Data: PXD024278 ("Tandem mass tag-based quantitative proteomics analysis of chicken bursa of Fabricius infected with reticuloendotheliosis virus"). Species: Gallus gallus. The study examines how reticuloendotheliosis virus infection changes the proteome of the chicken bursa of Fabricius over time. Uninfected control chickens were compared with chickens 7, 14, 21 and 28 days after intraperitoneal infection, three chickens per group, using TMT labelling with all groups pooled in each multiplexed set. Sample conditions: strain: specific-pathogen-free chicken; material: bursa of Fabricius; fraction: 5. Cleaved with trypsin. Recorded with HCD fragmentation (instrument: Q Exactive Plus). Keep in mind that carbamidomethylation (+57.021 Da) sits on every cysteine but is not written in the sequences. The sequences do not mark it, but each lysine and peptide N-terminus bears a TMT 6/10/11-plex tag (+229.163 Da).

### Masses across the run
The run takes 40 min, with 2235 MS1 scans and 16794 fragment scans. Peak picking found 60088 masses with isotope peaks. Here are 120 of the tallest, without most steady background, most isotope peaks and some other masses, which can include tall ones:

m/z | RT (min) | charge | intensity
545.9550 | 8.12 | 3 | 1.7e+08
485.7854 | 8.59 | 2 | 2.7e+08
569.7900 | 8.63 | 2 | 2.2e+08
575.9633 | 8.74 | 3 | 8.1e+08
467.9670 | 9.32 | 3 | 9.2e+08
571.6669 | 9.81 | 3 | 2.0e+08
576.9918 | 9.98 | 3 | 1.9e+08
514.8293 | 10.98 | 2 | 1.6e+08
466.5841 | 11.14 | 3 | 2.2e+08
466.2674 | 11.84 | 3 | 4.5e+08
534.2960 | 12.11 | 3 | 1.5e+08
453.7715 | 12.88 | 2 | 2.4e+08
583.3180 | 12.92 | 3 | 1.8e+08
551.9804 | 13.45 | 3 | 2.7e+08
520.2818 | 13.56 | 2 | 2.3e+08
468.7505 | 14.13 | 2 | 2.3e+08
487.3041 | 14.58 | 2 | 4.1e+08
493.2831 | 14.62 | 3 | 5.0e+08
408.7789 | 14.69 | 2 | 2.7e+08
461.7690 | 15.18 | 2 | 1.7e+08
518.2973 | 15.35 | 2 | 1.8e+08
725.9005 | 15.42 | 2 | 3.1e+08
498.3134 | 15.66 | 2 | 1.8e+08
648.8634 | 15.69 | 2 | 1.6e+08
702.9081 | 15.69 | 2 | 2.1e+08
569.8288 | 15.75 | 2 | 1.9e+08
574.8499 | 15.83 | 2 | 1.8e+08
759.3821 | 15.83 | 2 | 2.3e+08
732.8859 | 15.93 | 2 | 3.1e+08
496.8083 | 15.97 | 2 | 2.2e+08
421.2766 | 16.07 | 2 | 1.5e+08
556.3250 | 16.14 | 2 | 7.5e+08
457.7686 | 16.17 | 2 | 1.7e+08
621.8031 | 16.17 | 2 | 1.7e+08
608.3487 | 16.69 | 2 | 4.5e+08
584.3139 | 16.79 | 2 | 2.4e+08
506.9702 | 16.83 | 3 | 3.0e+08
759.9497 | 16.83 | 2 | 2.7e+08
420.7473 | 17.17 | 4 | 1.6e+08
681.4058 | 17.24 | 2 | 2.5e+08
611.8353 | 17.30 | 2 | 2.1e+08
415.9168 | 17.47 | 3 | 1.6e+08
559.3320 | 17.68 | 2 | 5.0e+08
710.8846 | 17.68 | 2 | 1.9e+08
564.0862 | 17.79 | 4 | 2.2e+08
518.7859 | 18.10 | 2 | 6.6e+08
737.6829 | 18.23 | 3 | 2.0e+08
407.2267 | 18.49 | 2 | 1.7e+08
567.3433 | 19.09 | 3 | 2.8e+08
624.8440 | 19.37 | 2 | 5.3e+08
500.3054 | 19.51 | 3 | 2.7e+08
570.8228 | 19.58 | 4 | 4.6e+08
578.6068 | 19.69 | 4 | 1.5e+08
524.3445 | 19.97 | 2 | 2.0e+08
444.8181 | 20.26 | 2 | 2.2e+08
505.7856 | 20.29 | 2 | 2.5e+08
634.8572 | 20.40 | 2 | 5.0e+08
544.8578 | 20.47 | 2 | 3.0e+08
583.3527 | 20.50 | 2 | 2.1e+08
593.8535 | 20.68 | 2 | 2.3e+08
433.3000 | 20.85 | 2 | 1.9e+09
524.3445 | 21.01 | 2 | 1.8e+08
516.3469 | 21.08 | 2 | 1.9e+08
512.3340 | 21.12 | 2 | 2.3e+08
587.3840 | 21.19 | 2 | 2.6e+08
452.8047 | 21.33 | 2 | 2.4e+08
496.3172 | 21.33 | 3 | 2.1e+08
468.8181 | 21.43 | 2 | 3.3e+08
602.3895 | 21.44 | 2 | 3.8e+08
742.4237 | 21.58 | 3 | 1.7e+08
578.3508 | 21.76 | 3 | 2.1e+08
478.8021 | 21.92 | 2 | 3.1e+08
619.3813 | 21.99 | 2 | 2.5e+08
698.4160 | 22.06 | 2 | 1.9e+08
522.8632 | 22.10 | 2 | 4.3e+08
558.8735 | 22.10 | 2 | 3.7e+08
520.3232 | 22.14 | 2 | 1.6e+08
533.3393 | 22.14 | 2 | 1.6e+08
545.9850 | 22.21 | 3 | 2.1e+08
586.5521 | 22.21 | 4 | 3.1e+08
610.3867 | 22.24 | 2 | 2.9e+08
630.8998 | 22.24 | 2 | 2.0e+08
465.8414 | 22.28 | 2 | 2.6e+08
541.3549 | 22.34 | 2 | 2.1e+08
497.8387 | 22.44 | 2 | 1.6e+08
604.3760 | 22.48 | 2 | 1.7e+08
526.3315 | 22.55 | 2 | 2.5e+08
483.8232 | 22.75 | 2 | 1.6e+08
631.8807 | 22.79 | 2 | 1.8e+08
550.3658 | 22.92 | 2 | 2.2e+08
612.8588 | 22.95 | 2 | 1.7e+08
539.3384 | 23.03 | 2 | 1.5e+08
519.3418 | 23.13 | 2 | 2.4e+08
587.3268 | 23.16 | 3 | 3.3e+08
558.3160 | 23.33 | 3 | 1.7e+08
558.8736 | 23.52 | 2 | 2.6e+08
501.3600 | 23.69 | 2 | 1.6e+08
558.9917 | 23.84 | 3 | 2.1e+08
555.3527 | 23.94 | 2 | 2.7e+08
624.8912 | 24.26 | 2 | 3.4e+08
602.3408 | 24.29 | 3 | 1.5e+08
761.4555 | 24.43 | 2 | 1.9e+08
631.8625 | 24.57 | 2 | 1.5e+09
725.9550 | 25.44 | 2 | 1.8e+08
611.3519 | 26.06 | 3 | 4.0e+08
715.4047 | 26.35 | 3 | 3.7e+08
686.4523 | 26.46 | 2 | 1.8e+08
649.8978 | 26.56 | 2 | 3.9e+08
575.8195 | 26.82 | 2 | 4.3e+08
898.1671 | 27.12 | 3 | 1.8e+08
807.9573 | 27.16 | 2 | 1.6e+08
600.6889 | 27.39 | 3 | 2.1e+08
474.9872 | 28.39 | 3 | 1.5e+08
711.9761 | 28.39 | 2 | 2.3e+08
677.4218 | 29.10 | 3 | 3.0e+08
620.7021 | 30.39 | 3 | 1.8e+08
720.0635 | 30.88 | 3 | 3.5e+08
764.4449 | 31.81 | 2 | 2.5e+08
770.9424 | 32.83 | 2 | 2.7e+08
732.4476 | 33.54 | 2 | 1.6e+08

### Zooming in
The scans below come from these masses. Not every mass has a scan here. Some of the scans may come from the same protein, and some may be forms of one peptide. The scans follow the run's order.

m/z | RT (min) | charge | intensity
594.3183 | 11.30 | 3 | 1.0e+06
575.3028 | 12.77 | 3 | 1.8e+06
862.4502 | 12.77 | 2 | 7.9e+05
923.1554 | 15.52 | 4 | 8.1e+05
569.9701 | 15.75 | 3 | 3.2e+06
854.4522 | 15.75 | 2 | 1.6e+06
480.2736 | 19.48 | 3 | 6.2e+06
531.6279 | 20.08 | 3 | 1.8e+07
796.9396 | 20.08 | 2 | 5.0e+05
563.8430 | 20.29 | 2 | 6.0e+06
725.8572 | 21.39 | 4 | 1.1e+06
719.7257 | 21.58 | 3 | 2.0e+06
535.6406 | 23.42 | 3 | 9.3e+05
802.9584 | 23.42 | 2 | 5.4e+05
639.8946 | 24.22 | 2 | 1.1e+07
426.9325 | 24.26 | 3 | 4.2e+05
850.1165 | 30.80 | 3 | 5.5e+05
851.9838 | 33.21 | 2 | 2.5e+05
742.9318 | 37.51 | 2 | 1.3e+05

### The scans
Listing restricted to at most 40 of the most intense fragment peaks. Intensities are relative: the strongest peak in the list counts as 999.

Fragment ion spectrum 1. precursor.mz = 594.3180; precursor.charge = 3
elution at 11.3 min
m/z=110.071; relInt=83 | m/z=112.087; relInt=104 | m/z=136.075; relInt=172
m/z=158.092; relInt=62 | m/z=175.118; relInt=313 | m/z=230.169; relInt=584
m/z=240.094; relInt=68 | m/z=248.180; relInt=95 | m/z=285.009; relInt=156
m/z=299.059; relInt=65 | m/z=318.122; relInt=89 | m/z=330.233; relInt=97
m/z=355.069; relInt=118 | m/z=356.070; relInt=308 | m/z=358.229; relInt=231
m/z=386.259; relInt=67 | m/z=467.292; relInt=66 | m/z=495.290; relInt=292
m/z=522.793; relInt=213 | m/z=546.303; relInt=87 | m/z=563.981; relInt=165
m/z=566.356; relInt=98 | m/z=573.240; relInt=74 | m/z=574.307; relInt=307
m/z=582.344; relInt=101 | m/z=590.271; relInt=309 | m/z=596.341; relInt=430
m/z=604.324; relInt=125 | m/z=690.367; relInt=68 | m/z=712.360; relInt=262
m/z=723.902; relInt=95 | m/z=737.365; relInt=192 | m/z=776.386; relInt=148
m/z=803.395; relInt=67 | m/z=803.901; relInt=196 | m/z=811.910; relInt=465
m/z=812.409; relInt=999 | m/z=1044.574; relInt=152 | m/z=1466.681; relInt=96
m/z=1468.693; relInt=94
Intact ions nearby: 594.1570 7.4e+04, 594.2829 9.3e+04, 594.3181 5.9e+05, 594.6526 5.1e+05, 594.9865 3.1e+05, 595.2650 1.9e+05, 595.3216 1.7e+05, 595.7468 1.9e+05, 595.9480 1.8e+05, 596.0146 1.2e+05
Fragment annotation: 175.118 y1 +R | 590.271 y5 | 1044.574 y7 +PK | 522.793 y7²⁺ | 604.324 y8²⁺ +Y | 712.360 y10²⁺ +SE | 358.229 b1 +Q | 574.307 b3 +SE | 737.365 b4 +Y | 596.341 b6²⁺ +PK | 723.902 b9²⁺ +PSA | 158.092 y1-NH3 | 318.122 y2-NH3 | 573.240 y5-NH3 | 330.233 a1 | 546.303 a3 | 112.087 immonium R-NH3 | 136.075 immonium Y | 230.169 intact tag
Peptide candidates:
1. QSEYPKPSACR (confident, 99%)
From: Cyclin-dependent kinase inhibitor 1B (CDKN1B, A0A8V0ZMY3)

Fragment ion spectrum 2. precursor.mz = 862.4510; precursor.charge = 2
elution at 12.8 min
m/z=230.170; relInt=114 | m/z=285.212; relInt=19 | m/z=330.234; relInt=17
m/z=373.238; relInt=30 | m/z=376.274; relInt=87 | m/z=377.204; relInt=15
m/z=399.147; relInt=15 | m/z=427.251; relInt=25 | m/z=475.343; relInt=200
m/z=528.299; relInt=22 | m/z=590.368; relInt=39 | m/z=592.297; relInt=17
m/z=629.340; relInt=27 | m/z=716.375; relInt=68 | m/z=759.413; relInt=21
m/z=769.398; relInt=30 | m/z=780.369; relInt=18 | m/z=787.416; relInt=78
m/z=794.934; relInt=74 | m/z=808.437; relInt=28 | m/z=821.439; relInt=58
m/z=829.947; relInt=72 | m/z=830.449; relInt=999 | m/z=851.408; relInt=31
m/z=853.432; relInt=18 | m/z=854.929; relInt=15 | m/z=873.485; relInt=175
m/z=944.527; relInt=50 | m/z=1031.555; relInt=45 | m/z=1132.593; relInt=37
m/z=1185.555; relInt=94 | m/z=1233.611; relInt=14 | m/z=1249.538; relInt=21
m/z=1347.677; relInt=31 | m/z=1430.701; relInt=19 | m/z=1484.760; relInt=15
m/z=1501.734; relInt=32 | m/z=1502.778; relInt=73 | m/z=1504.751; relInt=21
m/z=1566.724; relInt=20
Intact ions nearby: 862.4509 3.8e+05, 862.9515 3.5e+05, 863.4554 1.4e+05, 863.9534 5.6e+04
Fragment annotation: 376.274 y1 +K | 475.343 y2 +V | 590.368 y3 +D | 873.485 y6 +PGE | 944.527 y7 +A | 1031.555 y8 +S | 1132.593 y9 +T | 1347.677 y11 +NT | 377.204 b1 +M[Oxidation] | 592.297 b3 +NT | 780.369 b5 +TS | 851.408 b6 +A | 1249.538 b10 | 759.413 y5-NH3 | 427.251 b2-CH4SO | 528.299 b3-CH4SO | 629.340 b4-CH4SO | 716.375 b5-CH4SO | 787.416 b6-CH4SO | 1185.555 b10-CH4SO | 830.449 parent-CH4SO²⁺ | 853.432 parent-H2O²⁺ | 399.147 int PGED | 230.170 intact tag
Peptide candidates:
1. M[Oxidation]NTTSAPGEDVK (confident, 99%)
From: Dedicator of cytokinesis 2 (DOCK2, A0A8V0Y6F6)

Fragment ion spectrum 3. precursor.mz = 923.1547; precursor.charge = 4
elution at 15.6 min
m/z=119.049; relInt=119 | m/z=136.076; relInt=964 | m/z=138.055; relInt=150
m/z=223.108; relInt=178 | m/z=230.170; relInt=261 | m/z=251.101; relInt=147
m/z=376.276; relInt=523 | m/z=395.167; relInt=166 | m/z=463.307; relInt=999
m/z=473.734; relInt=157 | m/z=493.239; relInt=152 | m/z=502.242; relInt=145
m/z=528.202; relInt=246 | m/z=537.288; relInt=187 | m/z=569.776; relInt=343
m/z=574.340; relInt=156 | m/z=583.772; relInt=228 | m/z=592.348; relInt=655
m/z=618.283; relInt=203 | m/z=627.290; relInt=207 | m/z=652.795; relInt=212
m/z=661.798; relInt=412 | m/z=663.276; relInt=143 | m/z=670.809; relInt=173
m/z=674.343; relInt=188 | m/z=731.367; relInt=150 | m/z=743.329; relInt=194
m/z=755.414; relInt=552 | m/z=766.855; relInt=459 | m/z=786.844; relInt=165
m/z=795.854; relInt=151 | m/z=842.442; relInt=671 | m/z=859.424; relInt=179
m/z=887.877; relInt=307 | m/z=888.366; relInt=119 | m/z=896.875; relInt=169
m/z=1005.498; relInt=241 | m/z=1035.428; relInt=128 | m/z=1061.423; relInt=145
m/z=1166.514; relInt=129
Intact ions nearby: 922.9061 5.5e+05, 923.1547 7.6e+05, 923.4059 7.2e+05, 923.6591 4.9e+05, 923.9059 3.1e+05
Fragment annotation: 376.276 y1 +K | 463.307 y2 +S | 592.348 y3 +E | 755.414 y4 +Y | 842.442 y5 +S | 1005.498 y6 +Y | 766.855 y13²⁺ | 537.288 b3 +GYS | 674.343 b4 +H | 731.367 b5 +G | 859.424 b6 +Q | 473.734 b7²⁺ +S | 502.242 b8²⁺ +G | 583.772 b9²⁺ +Y | 627.290 b10²⁺ +S | 670.809 b11²⁺ +S | 795.854 b13²⁺ +YS | 896.875 b15²⁺ +N[Deamidated]S | 1035.428 b17²⁺ +YN | 574.340 y3-H2O | 652.795 y10-NH3²⁺ | 493.239 b8-H2O²⁺ | 618.283 b10-H2O²⁺ | 661.798 b11-H2O²⁺ | 743.329 b12-H2O²⁺ | 786.844 b13-H2O²⁺ | 887.877 b15-H2O²⁺ | 888.366 b15-NH3²⁺ | 223.108 int YS-CO | 251.101 int YS | 136.076 immonium Y | 230.170 intact tag
Peptide candidates:
1. GYSHGQSGYSSYSN[Deamidated]SYNSPGGGGSDYSYESK via the M+1 peak (leaning, 75%)
2. GYSHGQSGYSSYSNSYN[Deamidated]SPGGGGSDYSYESK via the M+1 peak (doubtful, 15%)
From: Interleukin enhancer binding factor 3-like protein (ILF3, I3VQH4)

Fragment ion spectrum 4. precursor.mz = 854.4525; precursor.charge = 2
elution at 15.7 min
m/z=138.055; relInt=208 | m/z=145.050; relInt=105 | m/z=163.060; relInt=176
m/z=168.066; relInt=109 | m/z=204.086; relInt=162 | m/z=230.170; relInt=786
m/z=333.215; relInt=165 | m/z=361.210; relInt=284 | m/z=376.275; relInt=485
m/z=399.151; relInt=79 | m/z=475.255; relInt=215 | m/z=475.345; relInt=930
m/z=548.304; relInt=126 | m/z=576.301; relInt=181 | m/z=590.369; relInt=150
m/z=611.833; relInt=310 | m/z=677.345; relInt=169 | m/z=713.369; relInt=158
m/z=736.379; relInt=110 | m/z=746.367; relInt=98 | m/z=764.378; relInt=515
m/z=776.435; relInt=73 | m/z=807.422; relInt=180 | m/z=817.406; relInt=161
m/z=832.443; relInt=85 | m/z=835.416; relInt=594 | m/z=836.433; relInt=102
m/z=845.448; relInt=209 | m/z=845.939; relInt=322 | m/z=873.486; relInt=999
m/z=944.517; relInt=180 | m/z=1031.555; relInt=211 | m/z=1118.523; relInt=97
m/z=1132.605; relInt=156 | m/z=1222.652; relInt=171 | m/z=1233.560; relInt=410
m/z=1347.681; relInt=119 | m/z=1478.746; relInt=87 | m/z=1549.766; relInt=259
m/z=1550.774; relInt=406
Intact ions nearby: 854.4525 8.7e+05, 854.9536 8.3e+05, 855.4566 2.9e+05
Compared with scan 2, the neutral mass is about 16.00 Da lighter. Shared peaks include scan 2's y1, y2, y3, y6, y7, y8, y9 and y11. Shifted by that mass: that scan's b1 to 361.210, b3 to 576.301, b5 to 764.378, b6 to 835.416, b10 to 1233.560.
Fragment annotation: 376.275 y1 +K | 475.345 y2 +V | 590.369 y3 +D | 776.435 y5 +GE | 873.486 y6 +P | 944.517 y7 +A | 1031.555 y8 +S | 1132.605 y9 +T | 1347.681 y11 +NT | 361.210 b1 +M | 475.255 b2 +N | 576.301 b3 +T | 677.345 b4 +T | 764.378 b5 +S | 835.416 b6 +A | 1118.523 b9 +PGE | 1233.560 b10 +D | 746.367 b5-H2O | 817.406 b6-H2O | 333.215 a1 | 548.304 a3 | 807.422 a6 | 845.448 parent-H2O²⁺ | 845.939 parent-NH3²⁺ | 399.151 int PGED | 230.170 intact tag
Peptide candidates:
1. MNTTSAPGEDVK (confident, 99%)
From: Dedicator of cytokinesis 2 (DOCK2, A0A8V0Y6F6)

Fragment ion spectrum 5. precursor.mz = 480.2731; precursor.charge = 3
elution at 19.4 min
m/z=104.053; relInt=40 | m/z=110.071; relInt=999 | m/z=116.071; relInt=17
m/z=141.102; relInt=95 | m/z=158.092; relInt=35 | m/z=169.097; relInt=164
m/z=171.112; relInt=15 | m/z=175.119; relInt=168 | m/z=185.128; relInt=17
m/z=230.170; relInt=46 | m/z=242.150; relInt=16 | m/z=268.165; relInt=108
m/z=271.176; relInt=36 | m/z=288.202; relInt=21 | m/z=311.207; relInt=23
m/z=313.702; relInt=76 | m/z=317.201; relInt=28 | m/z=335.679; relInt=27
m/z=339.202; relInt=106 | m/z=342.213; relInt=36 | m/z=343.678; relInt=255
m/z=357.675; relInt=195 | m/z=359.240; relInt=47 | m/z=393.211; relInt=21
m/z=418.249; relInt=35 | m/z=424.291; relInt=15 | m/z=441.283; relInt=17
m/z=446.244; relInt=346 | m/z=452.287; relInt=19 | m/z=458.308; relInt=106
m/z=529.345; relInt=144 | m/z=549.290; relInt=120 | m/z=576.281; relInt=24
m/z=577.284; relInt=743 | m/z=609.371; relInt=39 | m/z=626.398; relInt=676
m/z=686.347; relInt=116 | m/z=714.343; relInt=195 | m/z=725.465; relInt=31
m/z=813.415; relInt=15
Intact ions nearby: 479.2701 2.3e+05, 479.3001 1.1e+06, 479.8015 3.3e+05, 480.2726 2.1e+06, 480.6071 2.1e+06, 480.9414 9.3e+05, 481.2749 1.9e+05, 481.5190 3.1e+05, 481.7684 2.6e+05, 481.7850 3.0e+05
Fragment annotation: 175.119 y1 +R | 288.202 y2 +L | 359.240 y3 +A | 458.308 y4 +V | 529.345 y5 +A | 626.398 y6 +P | 313.702 y6²⁺ | 725.465 y7 +V | 317.201 b1 +S | 446.244 b2 +E | 577.284 b3 +M | 714.343 b4 +H | 357.675 b4²⁺ | 813.415 b5 +V | 158.092 y1-NH3 | 271.176 y2-NH3 | 342.213 y3-NH3 | 441.283 y4-NH3 | 609.371 y6-NH3 | 418.249 a2 | 549.290 a3 | 686.347 a4 | 141.102 int PA-CO | 169.097 int PA | 171.112 int AV | 185.128 int AL | 242.150 int AVA | 268.165 int VPA | 339.202 int PAVA | 452.287 int PAVAL | 104.053 immonium M | 110.071 immonium H | 230.170 intact tag
Peptide candidates:
1. SEMHVPAVALR (confident, 99%)
From: Phosphatidylinositol 4,5-bisphosphate 3-kinase catalytic subunit delta isoform (PIK3CD, F1NHX1)

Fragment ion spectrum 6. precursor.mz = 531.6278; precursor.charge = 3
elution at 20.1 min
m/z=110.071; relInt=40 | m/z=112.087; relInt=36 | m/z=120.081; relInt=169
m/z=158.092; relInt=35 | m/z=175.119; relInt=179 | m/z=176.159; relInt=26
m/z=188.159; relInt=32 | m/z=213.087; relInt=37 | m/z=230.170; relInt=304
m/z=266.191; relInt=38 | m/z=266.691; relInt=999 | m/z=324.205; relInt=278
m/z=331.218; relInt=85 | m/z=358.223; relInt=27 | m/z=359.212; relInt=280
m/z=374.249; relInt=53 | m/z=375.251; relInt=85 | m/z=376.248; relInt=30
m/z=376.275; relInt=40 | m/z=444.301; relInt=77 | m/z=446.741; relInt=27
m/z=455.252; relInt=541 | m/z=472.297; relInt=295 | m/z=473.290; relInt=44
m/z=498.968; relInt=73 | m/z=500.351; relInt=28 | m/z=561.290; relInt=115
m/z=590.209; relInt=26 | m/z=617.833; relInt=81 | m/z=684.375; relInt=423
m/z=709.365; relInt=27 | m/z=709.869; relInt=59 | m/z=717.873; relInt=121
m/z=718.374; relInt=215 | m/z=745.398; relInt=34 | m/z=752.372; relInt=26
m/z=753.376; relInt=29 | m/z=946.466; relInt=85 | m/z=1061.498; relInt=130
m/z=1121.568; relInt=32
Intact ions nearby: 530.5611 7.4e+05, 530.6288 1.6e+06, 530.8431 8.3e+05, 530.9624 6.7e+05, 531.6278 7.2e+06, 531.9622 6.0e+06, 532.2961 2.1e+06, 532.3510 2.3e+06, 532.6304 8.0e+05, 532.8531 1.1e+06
Fragment annotation: 175.119 y1 +R | 266.691 y2²⁺ +K | 324.205 y3²⁺ +D | 455.252 y5²⁺ +FD | 1121.568 y7 +PD | 561.290 y7²⁺ | 617.833 y8²⁺ +L | 359.212 b1 +E | 472.297 b2 +L | 684.375 b4 +PD | 946.466 b6 +FD | 1061.498 b7 +D | 158.092 y1-NH3 | 745.398 y4-NH3 | 446.741 y5-NH3²⁺ | 331.218 a1 | 444.301 a2 | 213.087 int PD | 473.290 int DK | 590.209 int PDFDD | 112.087 immonium R-NH3 | 120.081 immonium F | 230.170 intact tag
Peptide candidates:
1. ELPDFDDKR (confident, 99%)
From: Dedicator of cytokinesis 2 (DOCK2, A0A8V0Y6F6)

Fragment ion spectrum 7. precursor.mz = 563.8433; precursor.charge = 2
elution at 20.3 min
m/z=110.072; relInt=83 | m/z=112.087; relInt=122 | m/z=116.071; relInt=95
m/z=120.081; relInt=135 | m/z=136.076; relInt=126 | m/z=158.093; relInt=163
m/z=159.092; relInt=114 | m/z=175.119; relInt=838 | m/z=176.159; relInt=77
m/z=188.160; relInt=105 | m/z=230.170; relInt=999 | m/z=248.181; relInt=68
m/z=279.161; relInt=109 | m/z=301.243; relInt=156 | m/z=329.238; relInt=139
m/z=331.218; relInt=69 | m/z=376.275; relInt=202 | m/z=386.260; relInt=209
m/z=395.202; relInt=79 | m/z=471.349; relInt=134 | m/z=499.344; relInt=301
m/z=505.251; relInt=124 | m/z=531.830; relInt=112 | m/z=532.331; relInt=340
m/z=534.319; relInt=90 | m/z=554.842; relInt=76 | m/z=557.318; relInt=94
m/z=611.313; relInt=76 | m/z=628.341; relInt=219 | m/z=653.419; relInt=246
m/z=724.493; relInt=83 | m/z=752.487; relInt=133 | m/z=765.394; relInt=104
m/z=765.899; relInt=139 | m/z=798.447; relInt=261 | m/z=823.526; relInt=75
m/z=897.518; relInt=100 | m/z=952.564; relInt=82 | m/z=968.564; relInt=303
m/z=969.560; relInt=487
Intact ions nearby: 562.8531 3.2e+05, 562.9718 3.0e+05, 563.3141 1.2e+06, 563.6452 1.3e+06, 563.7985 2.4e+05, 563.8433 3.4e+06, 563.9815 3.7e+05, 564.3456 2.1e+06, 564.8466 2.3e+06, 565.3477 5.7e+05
Fragment annotation: 175.119 y1 +R | 628.341 y6 | 798.447 y8 +GL | 329.238 b1 +V | 386.260 b2 +G | 499.344 b3 +L | 653.419 b5 +PG | 752.487 b6 +V | 823.526 b7 +A | 952.564 b8 +E | 158.093 y1-NH3 | 611.313 y6-NH3 | 301.243 a1 | 471.349 a3 | 724.493 a6 | 554.842 parent-H2O²⁺ | 112.087 immonium R-NH3 | 230.170 intact tag
Peptide candidates:
1. VGLPGVAER (confident, 99%)
From: Exosome complex component RRP46 (EXOSC5, A0A8V0XXJ3)

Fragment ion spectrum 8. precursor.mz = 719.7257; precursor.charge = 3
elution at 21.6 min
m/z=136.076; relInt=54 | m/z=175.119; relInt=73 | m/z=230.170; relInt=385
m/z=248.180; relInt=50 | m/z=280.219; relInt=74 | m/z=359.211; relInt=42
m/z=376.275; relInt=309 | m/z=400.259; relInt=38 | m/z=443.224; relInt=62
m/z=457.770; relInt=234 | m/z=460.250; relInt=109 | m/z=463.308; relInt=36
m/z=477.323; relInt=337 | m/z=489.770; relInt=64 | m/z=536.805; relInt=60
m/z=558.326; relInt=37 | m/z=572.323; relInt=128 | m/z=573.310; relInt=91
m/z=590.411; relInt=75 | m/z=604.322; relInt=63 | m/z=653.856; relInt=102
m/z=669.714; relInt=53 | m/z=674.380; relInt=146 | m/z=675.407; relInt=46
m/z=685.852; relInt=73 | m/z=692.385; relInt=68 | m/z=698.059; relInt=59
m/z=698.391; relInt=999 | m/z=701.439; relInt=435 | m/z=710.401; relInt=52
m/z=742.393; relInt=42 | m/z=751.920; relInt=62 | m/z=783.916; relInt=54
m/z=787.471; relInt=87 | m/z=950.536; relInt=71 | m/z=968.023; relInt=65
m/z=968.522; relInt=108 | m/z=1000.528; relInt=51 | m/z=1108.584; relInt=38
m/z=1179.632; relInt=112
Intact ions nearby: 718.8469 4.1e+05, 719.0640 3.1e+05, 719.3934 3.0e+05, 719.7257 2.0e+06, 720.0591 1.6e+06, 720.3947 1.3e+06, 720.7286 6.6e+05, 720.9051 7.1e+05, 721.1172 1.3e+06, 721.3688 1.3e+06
Fragment annotation: 175.119 y1 +R | 460.250 y4 +PST | 674.380 y6 +TL | 787.471 y7 +L | 950.536 y8 +Y | 1179.632 y11 +ASA | 489.770 b4²⁺ | 604.322 b7²⁺ +ASA | 685.852 b8²⁺ +Y | 742.393 b9²⁺ +L | 443.224 y4-NH3 | 783.916 b10-H2O²⁺ | 698.391 parent-CH4SO³⁺ | 136.076 immonium Y | 230.170 intact tag
Peptide candidates:
1. KM[Oxidation]EDASAYLTLPSTR (confident, 99%)
From: Dedicator of cytokinesis 2 (DOCK2, A0A8V0Y6F6)

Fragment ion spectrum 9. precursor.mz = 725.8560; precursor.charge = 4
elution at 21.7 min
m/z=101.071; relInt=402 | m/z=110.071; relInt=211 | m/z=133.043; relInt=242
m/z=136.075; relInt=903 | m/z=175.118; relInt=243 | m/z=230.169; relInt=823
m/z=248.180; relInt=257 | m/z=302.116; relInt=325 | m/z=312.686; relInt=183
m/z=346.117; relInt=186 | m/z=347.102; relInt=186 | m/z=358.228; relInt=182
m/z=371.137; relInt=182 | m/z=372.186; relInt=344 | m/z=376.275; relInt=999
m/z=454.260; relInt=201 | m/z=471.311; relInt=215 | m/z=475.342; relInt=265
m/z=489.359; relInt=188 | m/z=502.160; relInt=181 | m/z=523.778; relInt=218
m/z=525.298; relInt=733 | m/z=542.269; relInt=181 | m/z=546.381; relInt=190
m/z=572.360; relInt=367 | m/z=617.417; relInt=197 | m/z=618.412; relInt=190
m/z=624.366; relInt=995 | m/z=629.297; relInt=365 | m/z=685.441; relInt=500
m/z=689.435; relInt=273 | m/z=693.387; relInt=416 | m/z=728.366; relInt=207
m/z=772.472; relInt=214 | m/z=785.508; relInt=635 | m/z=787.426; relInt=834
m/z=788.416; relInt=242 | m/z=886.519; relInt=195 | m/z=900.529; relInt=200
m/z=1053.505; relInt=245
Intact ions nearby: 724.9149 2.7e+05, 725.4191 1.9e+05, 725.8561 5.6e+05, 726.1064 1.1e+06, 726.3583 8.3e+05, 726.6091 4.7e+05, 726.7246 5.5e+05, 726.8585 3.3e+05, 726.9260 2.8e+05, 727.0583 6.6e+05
Fragment annotation: 175.118 y1 +R | 542.269 y4 +HTE | 629.297 y5 +S | 728.366 y6 +V | 454.260 b2 +HS | 525.298 b3 +A | 624.366 b4 +V | 312.686 b4²⁺ | 787.426 b5 +Y | 1053.505 y9-CH4SO | 101.071 immonium Q | 110.071 immonium H | 136.075 immonium Y | 230.169 intact tag
Peptide candidates:
1. HSAVYPTQEELEAVQNM[Oxidation]VSHTER (fairly confident, 90%)
From: Interleukin enhancer binding factor 3-like protein (ILF3, I3VQH4)

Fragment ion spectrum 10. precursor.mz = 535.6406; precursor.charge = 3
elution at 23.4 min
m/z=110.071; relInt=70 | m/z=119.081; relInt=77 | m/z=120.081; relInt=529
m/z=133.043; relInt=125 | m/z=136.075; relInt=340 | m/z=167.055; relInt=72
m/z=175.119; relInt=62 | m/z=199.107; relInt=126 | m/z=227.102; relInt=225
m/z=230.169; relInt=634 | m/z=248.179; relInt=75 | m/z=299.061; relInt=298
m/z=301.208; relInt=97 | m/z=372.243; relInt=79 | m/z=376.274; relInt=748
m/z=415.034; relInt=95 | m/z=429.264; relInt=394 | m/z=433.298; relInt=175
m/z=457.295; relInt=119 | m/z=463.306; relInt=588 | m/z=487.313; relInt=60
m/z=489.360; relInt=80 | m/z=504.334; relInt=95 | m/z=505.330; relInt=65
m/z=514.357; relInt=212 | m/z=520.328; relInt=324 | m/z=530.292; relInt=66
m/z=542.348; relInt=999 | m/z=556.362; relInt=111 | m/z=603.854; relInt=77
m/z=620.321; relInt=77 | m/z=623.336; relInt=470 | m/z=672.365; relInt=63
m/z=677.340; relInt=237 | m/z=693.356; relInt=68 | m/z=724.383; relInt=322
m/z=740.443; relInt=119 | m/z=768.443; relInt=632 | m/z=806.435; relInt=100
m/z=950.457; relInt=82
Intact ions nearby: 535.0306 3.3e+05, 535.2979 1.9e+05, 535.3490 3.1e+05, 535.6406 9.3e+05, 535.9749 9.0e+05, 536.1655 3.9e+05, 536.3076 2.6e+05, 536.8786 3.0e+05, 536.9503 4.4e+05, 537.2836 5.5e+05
Fragment annotation: 376.274 y1 +K | 463.306 y2 +S | 623.336 y3 +C | 724.383 y4 +T | 301.208 b1 +A | 372.243 b2 +A | 429.264 b3 +G | 542.348 b4 +L | 768.443 b6 +PE | 514.357 a4 | 740.443 a6 | 199.107 int PE-CO | 227.102 int PE | 133.043 immonium C(cam) | 230.169 intact tag
Peptide candidates:
1. AAGLPELTCSK (confident, 99%)
From: Phosphatidylinositol 4,5-bisphosphate 3-kinase catalytic subunit delta isoform (PIK3CD, F1NHX1)

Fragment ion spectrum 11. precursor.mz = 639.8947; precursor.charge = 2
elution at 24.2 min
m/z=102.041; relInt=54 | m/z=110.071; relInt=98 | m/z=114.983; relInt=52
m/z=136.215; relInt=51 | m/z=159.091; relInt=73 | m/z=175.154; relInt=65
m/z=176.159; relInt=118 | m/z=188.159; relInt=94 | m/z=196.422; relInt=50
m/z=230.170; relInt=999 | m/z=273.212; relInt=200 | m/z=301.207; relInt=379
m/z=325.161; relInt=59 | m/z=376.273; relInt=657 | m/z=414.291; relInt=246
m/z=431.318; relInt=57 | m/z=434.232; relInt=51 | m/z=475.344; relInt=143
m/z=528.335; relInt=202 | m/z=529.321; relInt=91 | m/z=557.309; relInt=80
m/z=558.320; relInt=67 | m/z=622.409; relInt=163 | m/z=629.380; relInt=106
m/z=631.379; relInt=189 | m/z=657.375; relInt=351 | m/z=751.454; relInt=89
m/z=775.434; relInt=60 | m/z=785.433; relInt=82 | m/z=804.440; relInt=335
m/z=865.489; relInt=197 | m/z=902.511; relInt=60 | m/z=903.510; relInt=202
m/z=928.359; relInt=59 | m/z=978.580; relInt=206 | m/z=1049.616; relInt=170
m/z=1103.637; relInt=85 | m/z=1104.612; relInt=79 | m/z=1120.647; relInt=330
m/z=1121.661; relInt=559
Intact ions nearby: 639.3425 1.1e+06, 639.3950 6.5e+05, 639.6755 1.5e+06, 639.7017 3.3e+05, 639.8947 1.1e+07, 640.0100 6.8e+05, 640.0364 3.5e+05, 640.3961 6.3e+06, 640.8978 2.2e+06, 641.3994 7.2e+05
Fragment annotation: 376.273 y1 +K | 475.344 y2 +V | 622.409 y3 +F | 751.454 y4 +E | 865.489 y5 +N | 978.580 y6 +L | 301.207 b1 +A | 414.291 b2 +L | 528.335 b3 +N | 657.375 b4 +E | 804.440 b5 +F | 903.510 b6 +V | 273.212 a1 | 629.380 a4 | 631.379 parent-NH3²⁺ | 230.170 intact tag
Peptide candidates:
1. ALNEFVK (confident, 99%)
From: Phosphatidylinositol 4,5-bisphosphate 3-kinase catalytic subunit delta isoform (PIK3CD, F1NHX1)

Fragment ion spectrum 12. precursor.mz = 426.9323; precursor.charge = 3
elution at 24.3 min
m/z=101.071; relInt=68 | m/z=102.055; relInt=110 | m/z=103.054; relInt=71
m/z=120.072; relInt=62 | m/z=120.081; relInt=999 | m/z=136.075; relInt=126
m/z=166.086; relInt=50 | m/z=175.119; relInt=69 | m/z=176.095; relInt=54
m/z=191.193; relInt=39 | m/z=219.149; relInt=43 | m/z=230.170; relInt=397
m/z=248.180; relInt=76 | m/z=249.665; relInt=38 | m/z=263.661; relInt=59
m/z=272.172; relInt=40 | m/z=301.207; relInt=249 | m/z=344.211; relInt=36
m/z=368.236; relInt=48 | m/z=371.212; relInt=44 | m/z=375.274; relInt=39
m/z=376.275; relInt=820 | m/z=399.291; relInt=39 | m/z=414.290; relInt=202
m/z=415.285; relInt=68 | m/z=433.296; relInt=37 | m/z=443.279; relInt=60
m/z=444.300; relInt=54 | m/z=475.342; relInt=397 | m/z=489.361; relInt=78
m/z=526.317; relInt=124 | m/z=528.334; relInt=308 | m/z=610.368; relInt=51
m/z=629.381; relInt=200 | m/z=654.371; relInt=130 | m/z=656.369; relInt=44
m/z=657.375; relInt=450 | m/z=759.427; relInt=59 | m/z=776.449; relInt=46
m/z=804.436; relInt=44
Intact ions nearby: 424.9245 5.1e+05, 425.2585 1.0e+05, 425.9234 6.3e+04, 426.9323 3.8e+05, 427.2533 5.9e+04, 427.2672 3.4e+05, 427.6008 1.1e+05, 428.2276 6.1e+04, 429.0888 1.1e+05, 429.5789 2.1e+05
The same neutral mass as scan 11, in a different charge state and at about the same time. Shared peaks include scan 11's b1, b2, b3, b4, b5, y1 and y2.
Fragment annotation: 376.275 y1 +K | 475.342 y2 +V | 301.207 b1 +A | 414.290 b2 +L | 528.334 b3 +N | 657.375 b4 +E | 804.436 b5 +F | 629.381 a4 | 776.449 a5 | 102.055 immonium E | 120.081 immonium F | 230.170 intact tag
Peptide candidates:
1. ALNEFVK (confident, 98%)
From: Phosphatidylinositol 4,5-bisphosphate 3-kinase catalytic subunit delta isoform (PIK3CD, F1NHX1)

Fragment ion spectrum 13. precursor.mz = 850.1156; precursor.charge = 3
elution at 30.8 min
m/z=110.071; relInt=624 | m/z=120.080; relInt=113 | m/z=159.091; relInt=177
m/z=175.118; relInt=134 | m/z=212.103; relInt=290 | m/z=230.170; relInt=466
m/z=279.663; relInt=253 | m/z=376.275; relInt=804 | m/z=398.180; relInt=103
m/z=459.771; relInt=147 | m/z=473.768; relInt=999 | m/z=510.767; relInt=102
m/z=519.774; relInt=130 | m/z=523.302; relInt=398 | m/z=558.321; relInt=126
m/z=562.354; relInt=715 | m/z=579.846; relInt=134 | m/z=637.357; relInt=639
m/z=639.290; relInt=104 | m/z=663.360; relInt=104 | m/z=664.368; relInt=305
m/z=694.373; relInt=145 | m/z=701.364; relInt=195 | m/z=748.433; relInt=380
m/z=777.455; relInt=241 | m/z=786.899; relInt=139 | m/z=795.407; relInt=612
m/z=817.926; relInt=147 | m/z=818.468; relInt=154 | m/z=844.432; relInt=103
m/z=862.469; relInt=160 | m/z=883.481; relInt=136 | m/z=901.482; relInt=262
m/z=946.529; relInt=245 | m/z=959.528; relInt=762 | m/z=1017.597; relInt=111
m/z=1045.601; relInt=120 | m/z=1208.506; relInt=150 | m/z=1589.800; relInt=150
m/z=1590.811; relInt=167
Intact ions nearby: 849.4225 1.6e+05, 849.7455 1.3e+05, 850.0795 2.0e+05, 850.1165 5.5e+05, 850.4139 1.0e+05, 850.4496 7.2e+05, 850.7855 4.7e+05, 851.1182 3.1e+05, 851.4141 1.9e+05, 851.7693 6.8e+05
Fragment annotation: 376.275 y1 +K | 562.354 y2 +W | 748.433 y3 +W | 862.469 y4 +N | 959.528 y5 +P | 558.321 b3 +RGD | 279.663 b3²⁺ | 818.468 b5 +FI | 946.529 b6 +Q | 473.768 b6²⁺ | 1045.601 b7 +V | 523.302 b7²⁺ | 579.846 b8²⁺ +L | 637.357 b9²⁺ +D | 694.373 b10²⁺ +N | 1589.800 b12 +SD | 795.407 b12²⁺ | 786.899 b12-NH3²⁺ | 1017.597 a7 | 844.432 parent-NH3³⁺ | 212.103 int PN | 398.180 int PNW | 120.080 immonium F | 159.091 immonium W | 230.170 intact tag | 1590.811 b12 iso1
Peptide candidates:
1. RGDFIQVLDNSDPNWWK (confident, 99%)
From: Growth factor receptor bound protein 2 (GRB2, A0A8V1APV6)

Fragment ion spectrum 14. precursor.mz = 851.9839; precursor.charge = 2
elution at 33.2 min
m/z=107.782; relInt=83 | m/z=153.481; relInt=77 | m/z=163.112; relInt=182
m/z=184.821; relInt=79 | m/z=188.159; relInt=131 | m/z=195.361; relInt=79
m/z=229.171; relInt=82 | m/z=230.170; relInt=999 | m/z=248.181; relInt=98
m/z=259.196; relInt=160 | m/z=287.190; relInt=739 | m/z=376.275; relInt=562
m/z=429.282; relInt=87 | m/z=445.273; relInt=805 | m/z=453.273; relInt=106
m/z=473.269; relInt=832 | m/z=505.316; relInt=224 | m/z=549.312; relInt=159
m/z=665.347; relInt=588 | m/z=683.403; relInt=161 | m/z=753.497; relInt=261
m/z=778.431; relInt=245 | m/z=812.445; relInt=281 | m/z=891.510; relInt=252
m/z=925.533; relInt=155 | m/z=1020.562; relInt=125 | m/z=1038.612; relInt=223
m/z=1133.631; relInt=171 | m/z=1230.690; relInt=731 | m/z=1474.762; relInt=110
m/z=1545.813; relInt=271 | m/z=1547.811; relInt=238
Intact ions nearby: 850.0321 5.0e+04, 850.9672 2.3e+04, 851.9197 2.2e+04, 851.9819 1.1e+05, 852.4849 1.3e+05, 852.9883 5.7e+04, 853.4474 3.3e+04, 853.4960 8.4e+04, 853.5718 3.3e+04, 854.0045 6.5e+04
Fragment annotation: 376.275 y1 +K | 505.316 y2 +E | 665.347 y3 +C | 778.431 y4 +I | 891.510 y5 +L | 1020.562 y6 +E | 1133.631 y7 +L | 1230.690 y8 +P | 287.190 b1 +G | 473.269 b2 +W | 683.403 b4 +PL | 812.445 b5 +E | 925.533 b6 +L | 1038.612 b7 +I | 259.196 a1 | 445.273 a2 | 230.170 intact tag
Peptide candidates:
1. GWPLELICEK (tentative, 50%)
2. GWPLELLCEK (tentative, 50%)
The I/L forms fit the peaks equally well.
From: Interleukin enhancer binding factor 3-like protein (ILF3, I3VQH4)

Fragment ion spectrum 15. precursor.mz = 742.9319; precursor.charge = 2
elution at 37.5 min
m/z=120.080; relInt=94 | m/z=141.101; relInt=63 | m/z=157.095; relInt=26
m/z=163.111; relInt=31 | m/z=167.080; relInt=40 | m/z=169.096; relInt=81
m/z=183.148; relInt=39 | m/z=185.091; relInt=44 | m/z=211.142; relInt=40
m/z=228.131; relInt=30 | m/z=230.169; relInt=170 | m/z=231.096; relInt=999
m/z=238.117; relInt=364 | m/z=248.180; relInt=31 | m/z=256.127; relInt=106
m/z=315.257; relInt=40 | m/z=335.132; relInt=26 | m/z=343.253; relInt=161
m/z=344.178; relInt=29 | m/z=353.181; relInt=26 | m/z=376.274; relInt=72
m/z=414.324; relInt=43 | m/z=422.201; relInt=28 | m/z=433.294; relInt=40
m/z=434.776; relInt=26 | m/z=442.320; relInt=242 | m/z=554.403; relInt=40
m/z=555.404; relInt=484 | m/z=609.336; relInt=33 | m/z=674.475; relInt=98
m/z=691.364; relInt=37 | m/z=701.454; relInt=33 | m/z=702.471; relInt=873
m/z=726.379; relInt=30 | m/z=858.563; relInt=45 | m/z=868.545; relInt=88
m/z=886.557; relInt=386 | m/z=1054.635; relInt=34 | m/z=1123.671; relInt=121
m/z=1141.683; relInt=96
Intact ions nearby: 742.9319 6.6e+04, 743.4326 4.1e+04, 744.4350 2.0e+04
Fragment annotation: 231.096 y2 +PD | 344.178 y3 +L | 343.253 b1 +L | 442.320 b2 +V | 555.404 b3 +L | 702.471 b4 +F | 886.557 b6 +PS | 1054.635 b8 +PA | 1141.683 b9 +S | 868.545 b6-H2O | 1123.671 b9-H2O | 315.257 a1 | 414.324 a2 | 674.475 a4 | 858.563 a6 | 141.101 int PA-CO | 157.095 int PS-CO | 167.080 int PS-H2O | 169.096 int PA | 183.148 int LP-CO | 185.091 int PS | 211.142 int LP | 238.117 int SPA-H2O | 256.127 int SPA | 353.181 int PSPA | 120.080 immonium F | 230.169 intact tag
Peptide candidates:
1. LVLFPSPASLPD (confident, 99%)
From: Interferon regulatory factor 3 (IRF3, Q90643)

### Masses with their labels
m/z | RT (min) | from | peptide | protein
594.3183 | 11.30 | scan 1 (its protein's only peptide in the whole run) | QSEYPKPSACR | CDKN1B (rests on one peptide)
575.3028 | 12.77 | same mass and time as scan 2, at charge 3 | M[Oxidation]NTTSAPGEDVK | DOCK2
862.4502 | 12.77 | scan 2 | M[Oxidation]NTTSAPGEDVK | DOCK2
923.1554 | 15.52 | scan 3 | GYSHGQSGYSSYSN[Deamidated]SYNSPGGGGSDYSYESK via the M+1 peak (uncertain) | ILF3
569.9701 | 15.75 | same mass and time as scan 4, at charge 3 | MNTTSAPGEDVK | DOCK2
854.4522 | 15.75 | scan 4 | MNTTSAPGEDVK | DOCK2
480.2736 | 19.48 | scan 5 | SEMHVPAVALR | PIK3CD
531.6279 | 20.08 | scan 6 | ELPDFDDKR | DOCK2
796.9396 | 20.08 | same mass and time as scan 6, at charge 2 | ELPDFDDKR | DOCK2
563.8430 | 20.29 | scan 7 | VGLPGVAER | EXOSC5
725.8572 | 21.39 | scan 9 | HSAVYPTQEELEAVQNM[Oxidation]VSHTER | ILF3
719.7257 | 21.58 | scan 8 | KM[Oxidation]EDASAYLTLPSTR | DOCK2
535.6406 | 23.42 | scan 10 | AAGLPELTCSK | PIK3CD
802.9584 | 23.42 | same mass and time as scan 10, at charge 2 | AAGLPELTCSK | PIK3CD
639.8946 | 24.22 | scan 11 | ALNEFVK | PIK3CD
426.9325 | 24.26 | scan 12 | ALNEFVK | PIK3CD
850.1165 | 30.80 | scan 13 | RGDFIQVLDNSDPNWWK | GRB2
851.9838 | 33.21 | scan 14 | GWPLELICEK (I or L uncertain) | ILF3
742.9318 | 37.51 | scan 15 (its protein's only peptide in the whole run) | LVLFPSPASLPD | IRF3 (rests on one peptide)

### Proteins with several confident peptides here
- Scans 2, 4, 6 and 8: 3 peptides of Dedicator of cytokinesis 2 (DOCK2, A0A8V0Y6F6). These scans cover residues 571-585, 1399-1410 and 1632-1640 of its 1848 residues.
- Scans 3, 9 and 14: 3 peptides of Interleukin enhancer binding factor 3-like protein (ILF3, I3VQH4). These scans cover residues 18-40, 248-257 and 778-808 of its 893 residues.
- Scans 5, 10, 11 and 12: 3 peptides of Phosphatidylinositol 4,5-bisphosphate 3-kinase catalytic subunit delta isoform (PIK3CD, F1NHX1). These scans cover residues 656-666, 697-703 and 985-995 of its 1046 residues.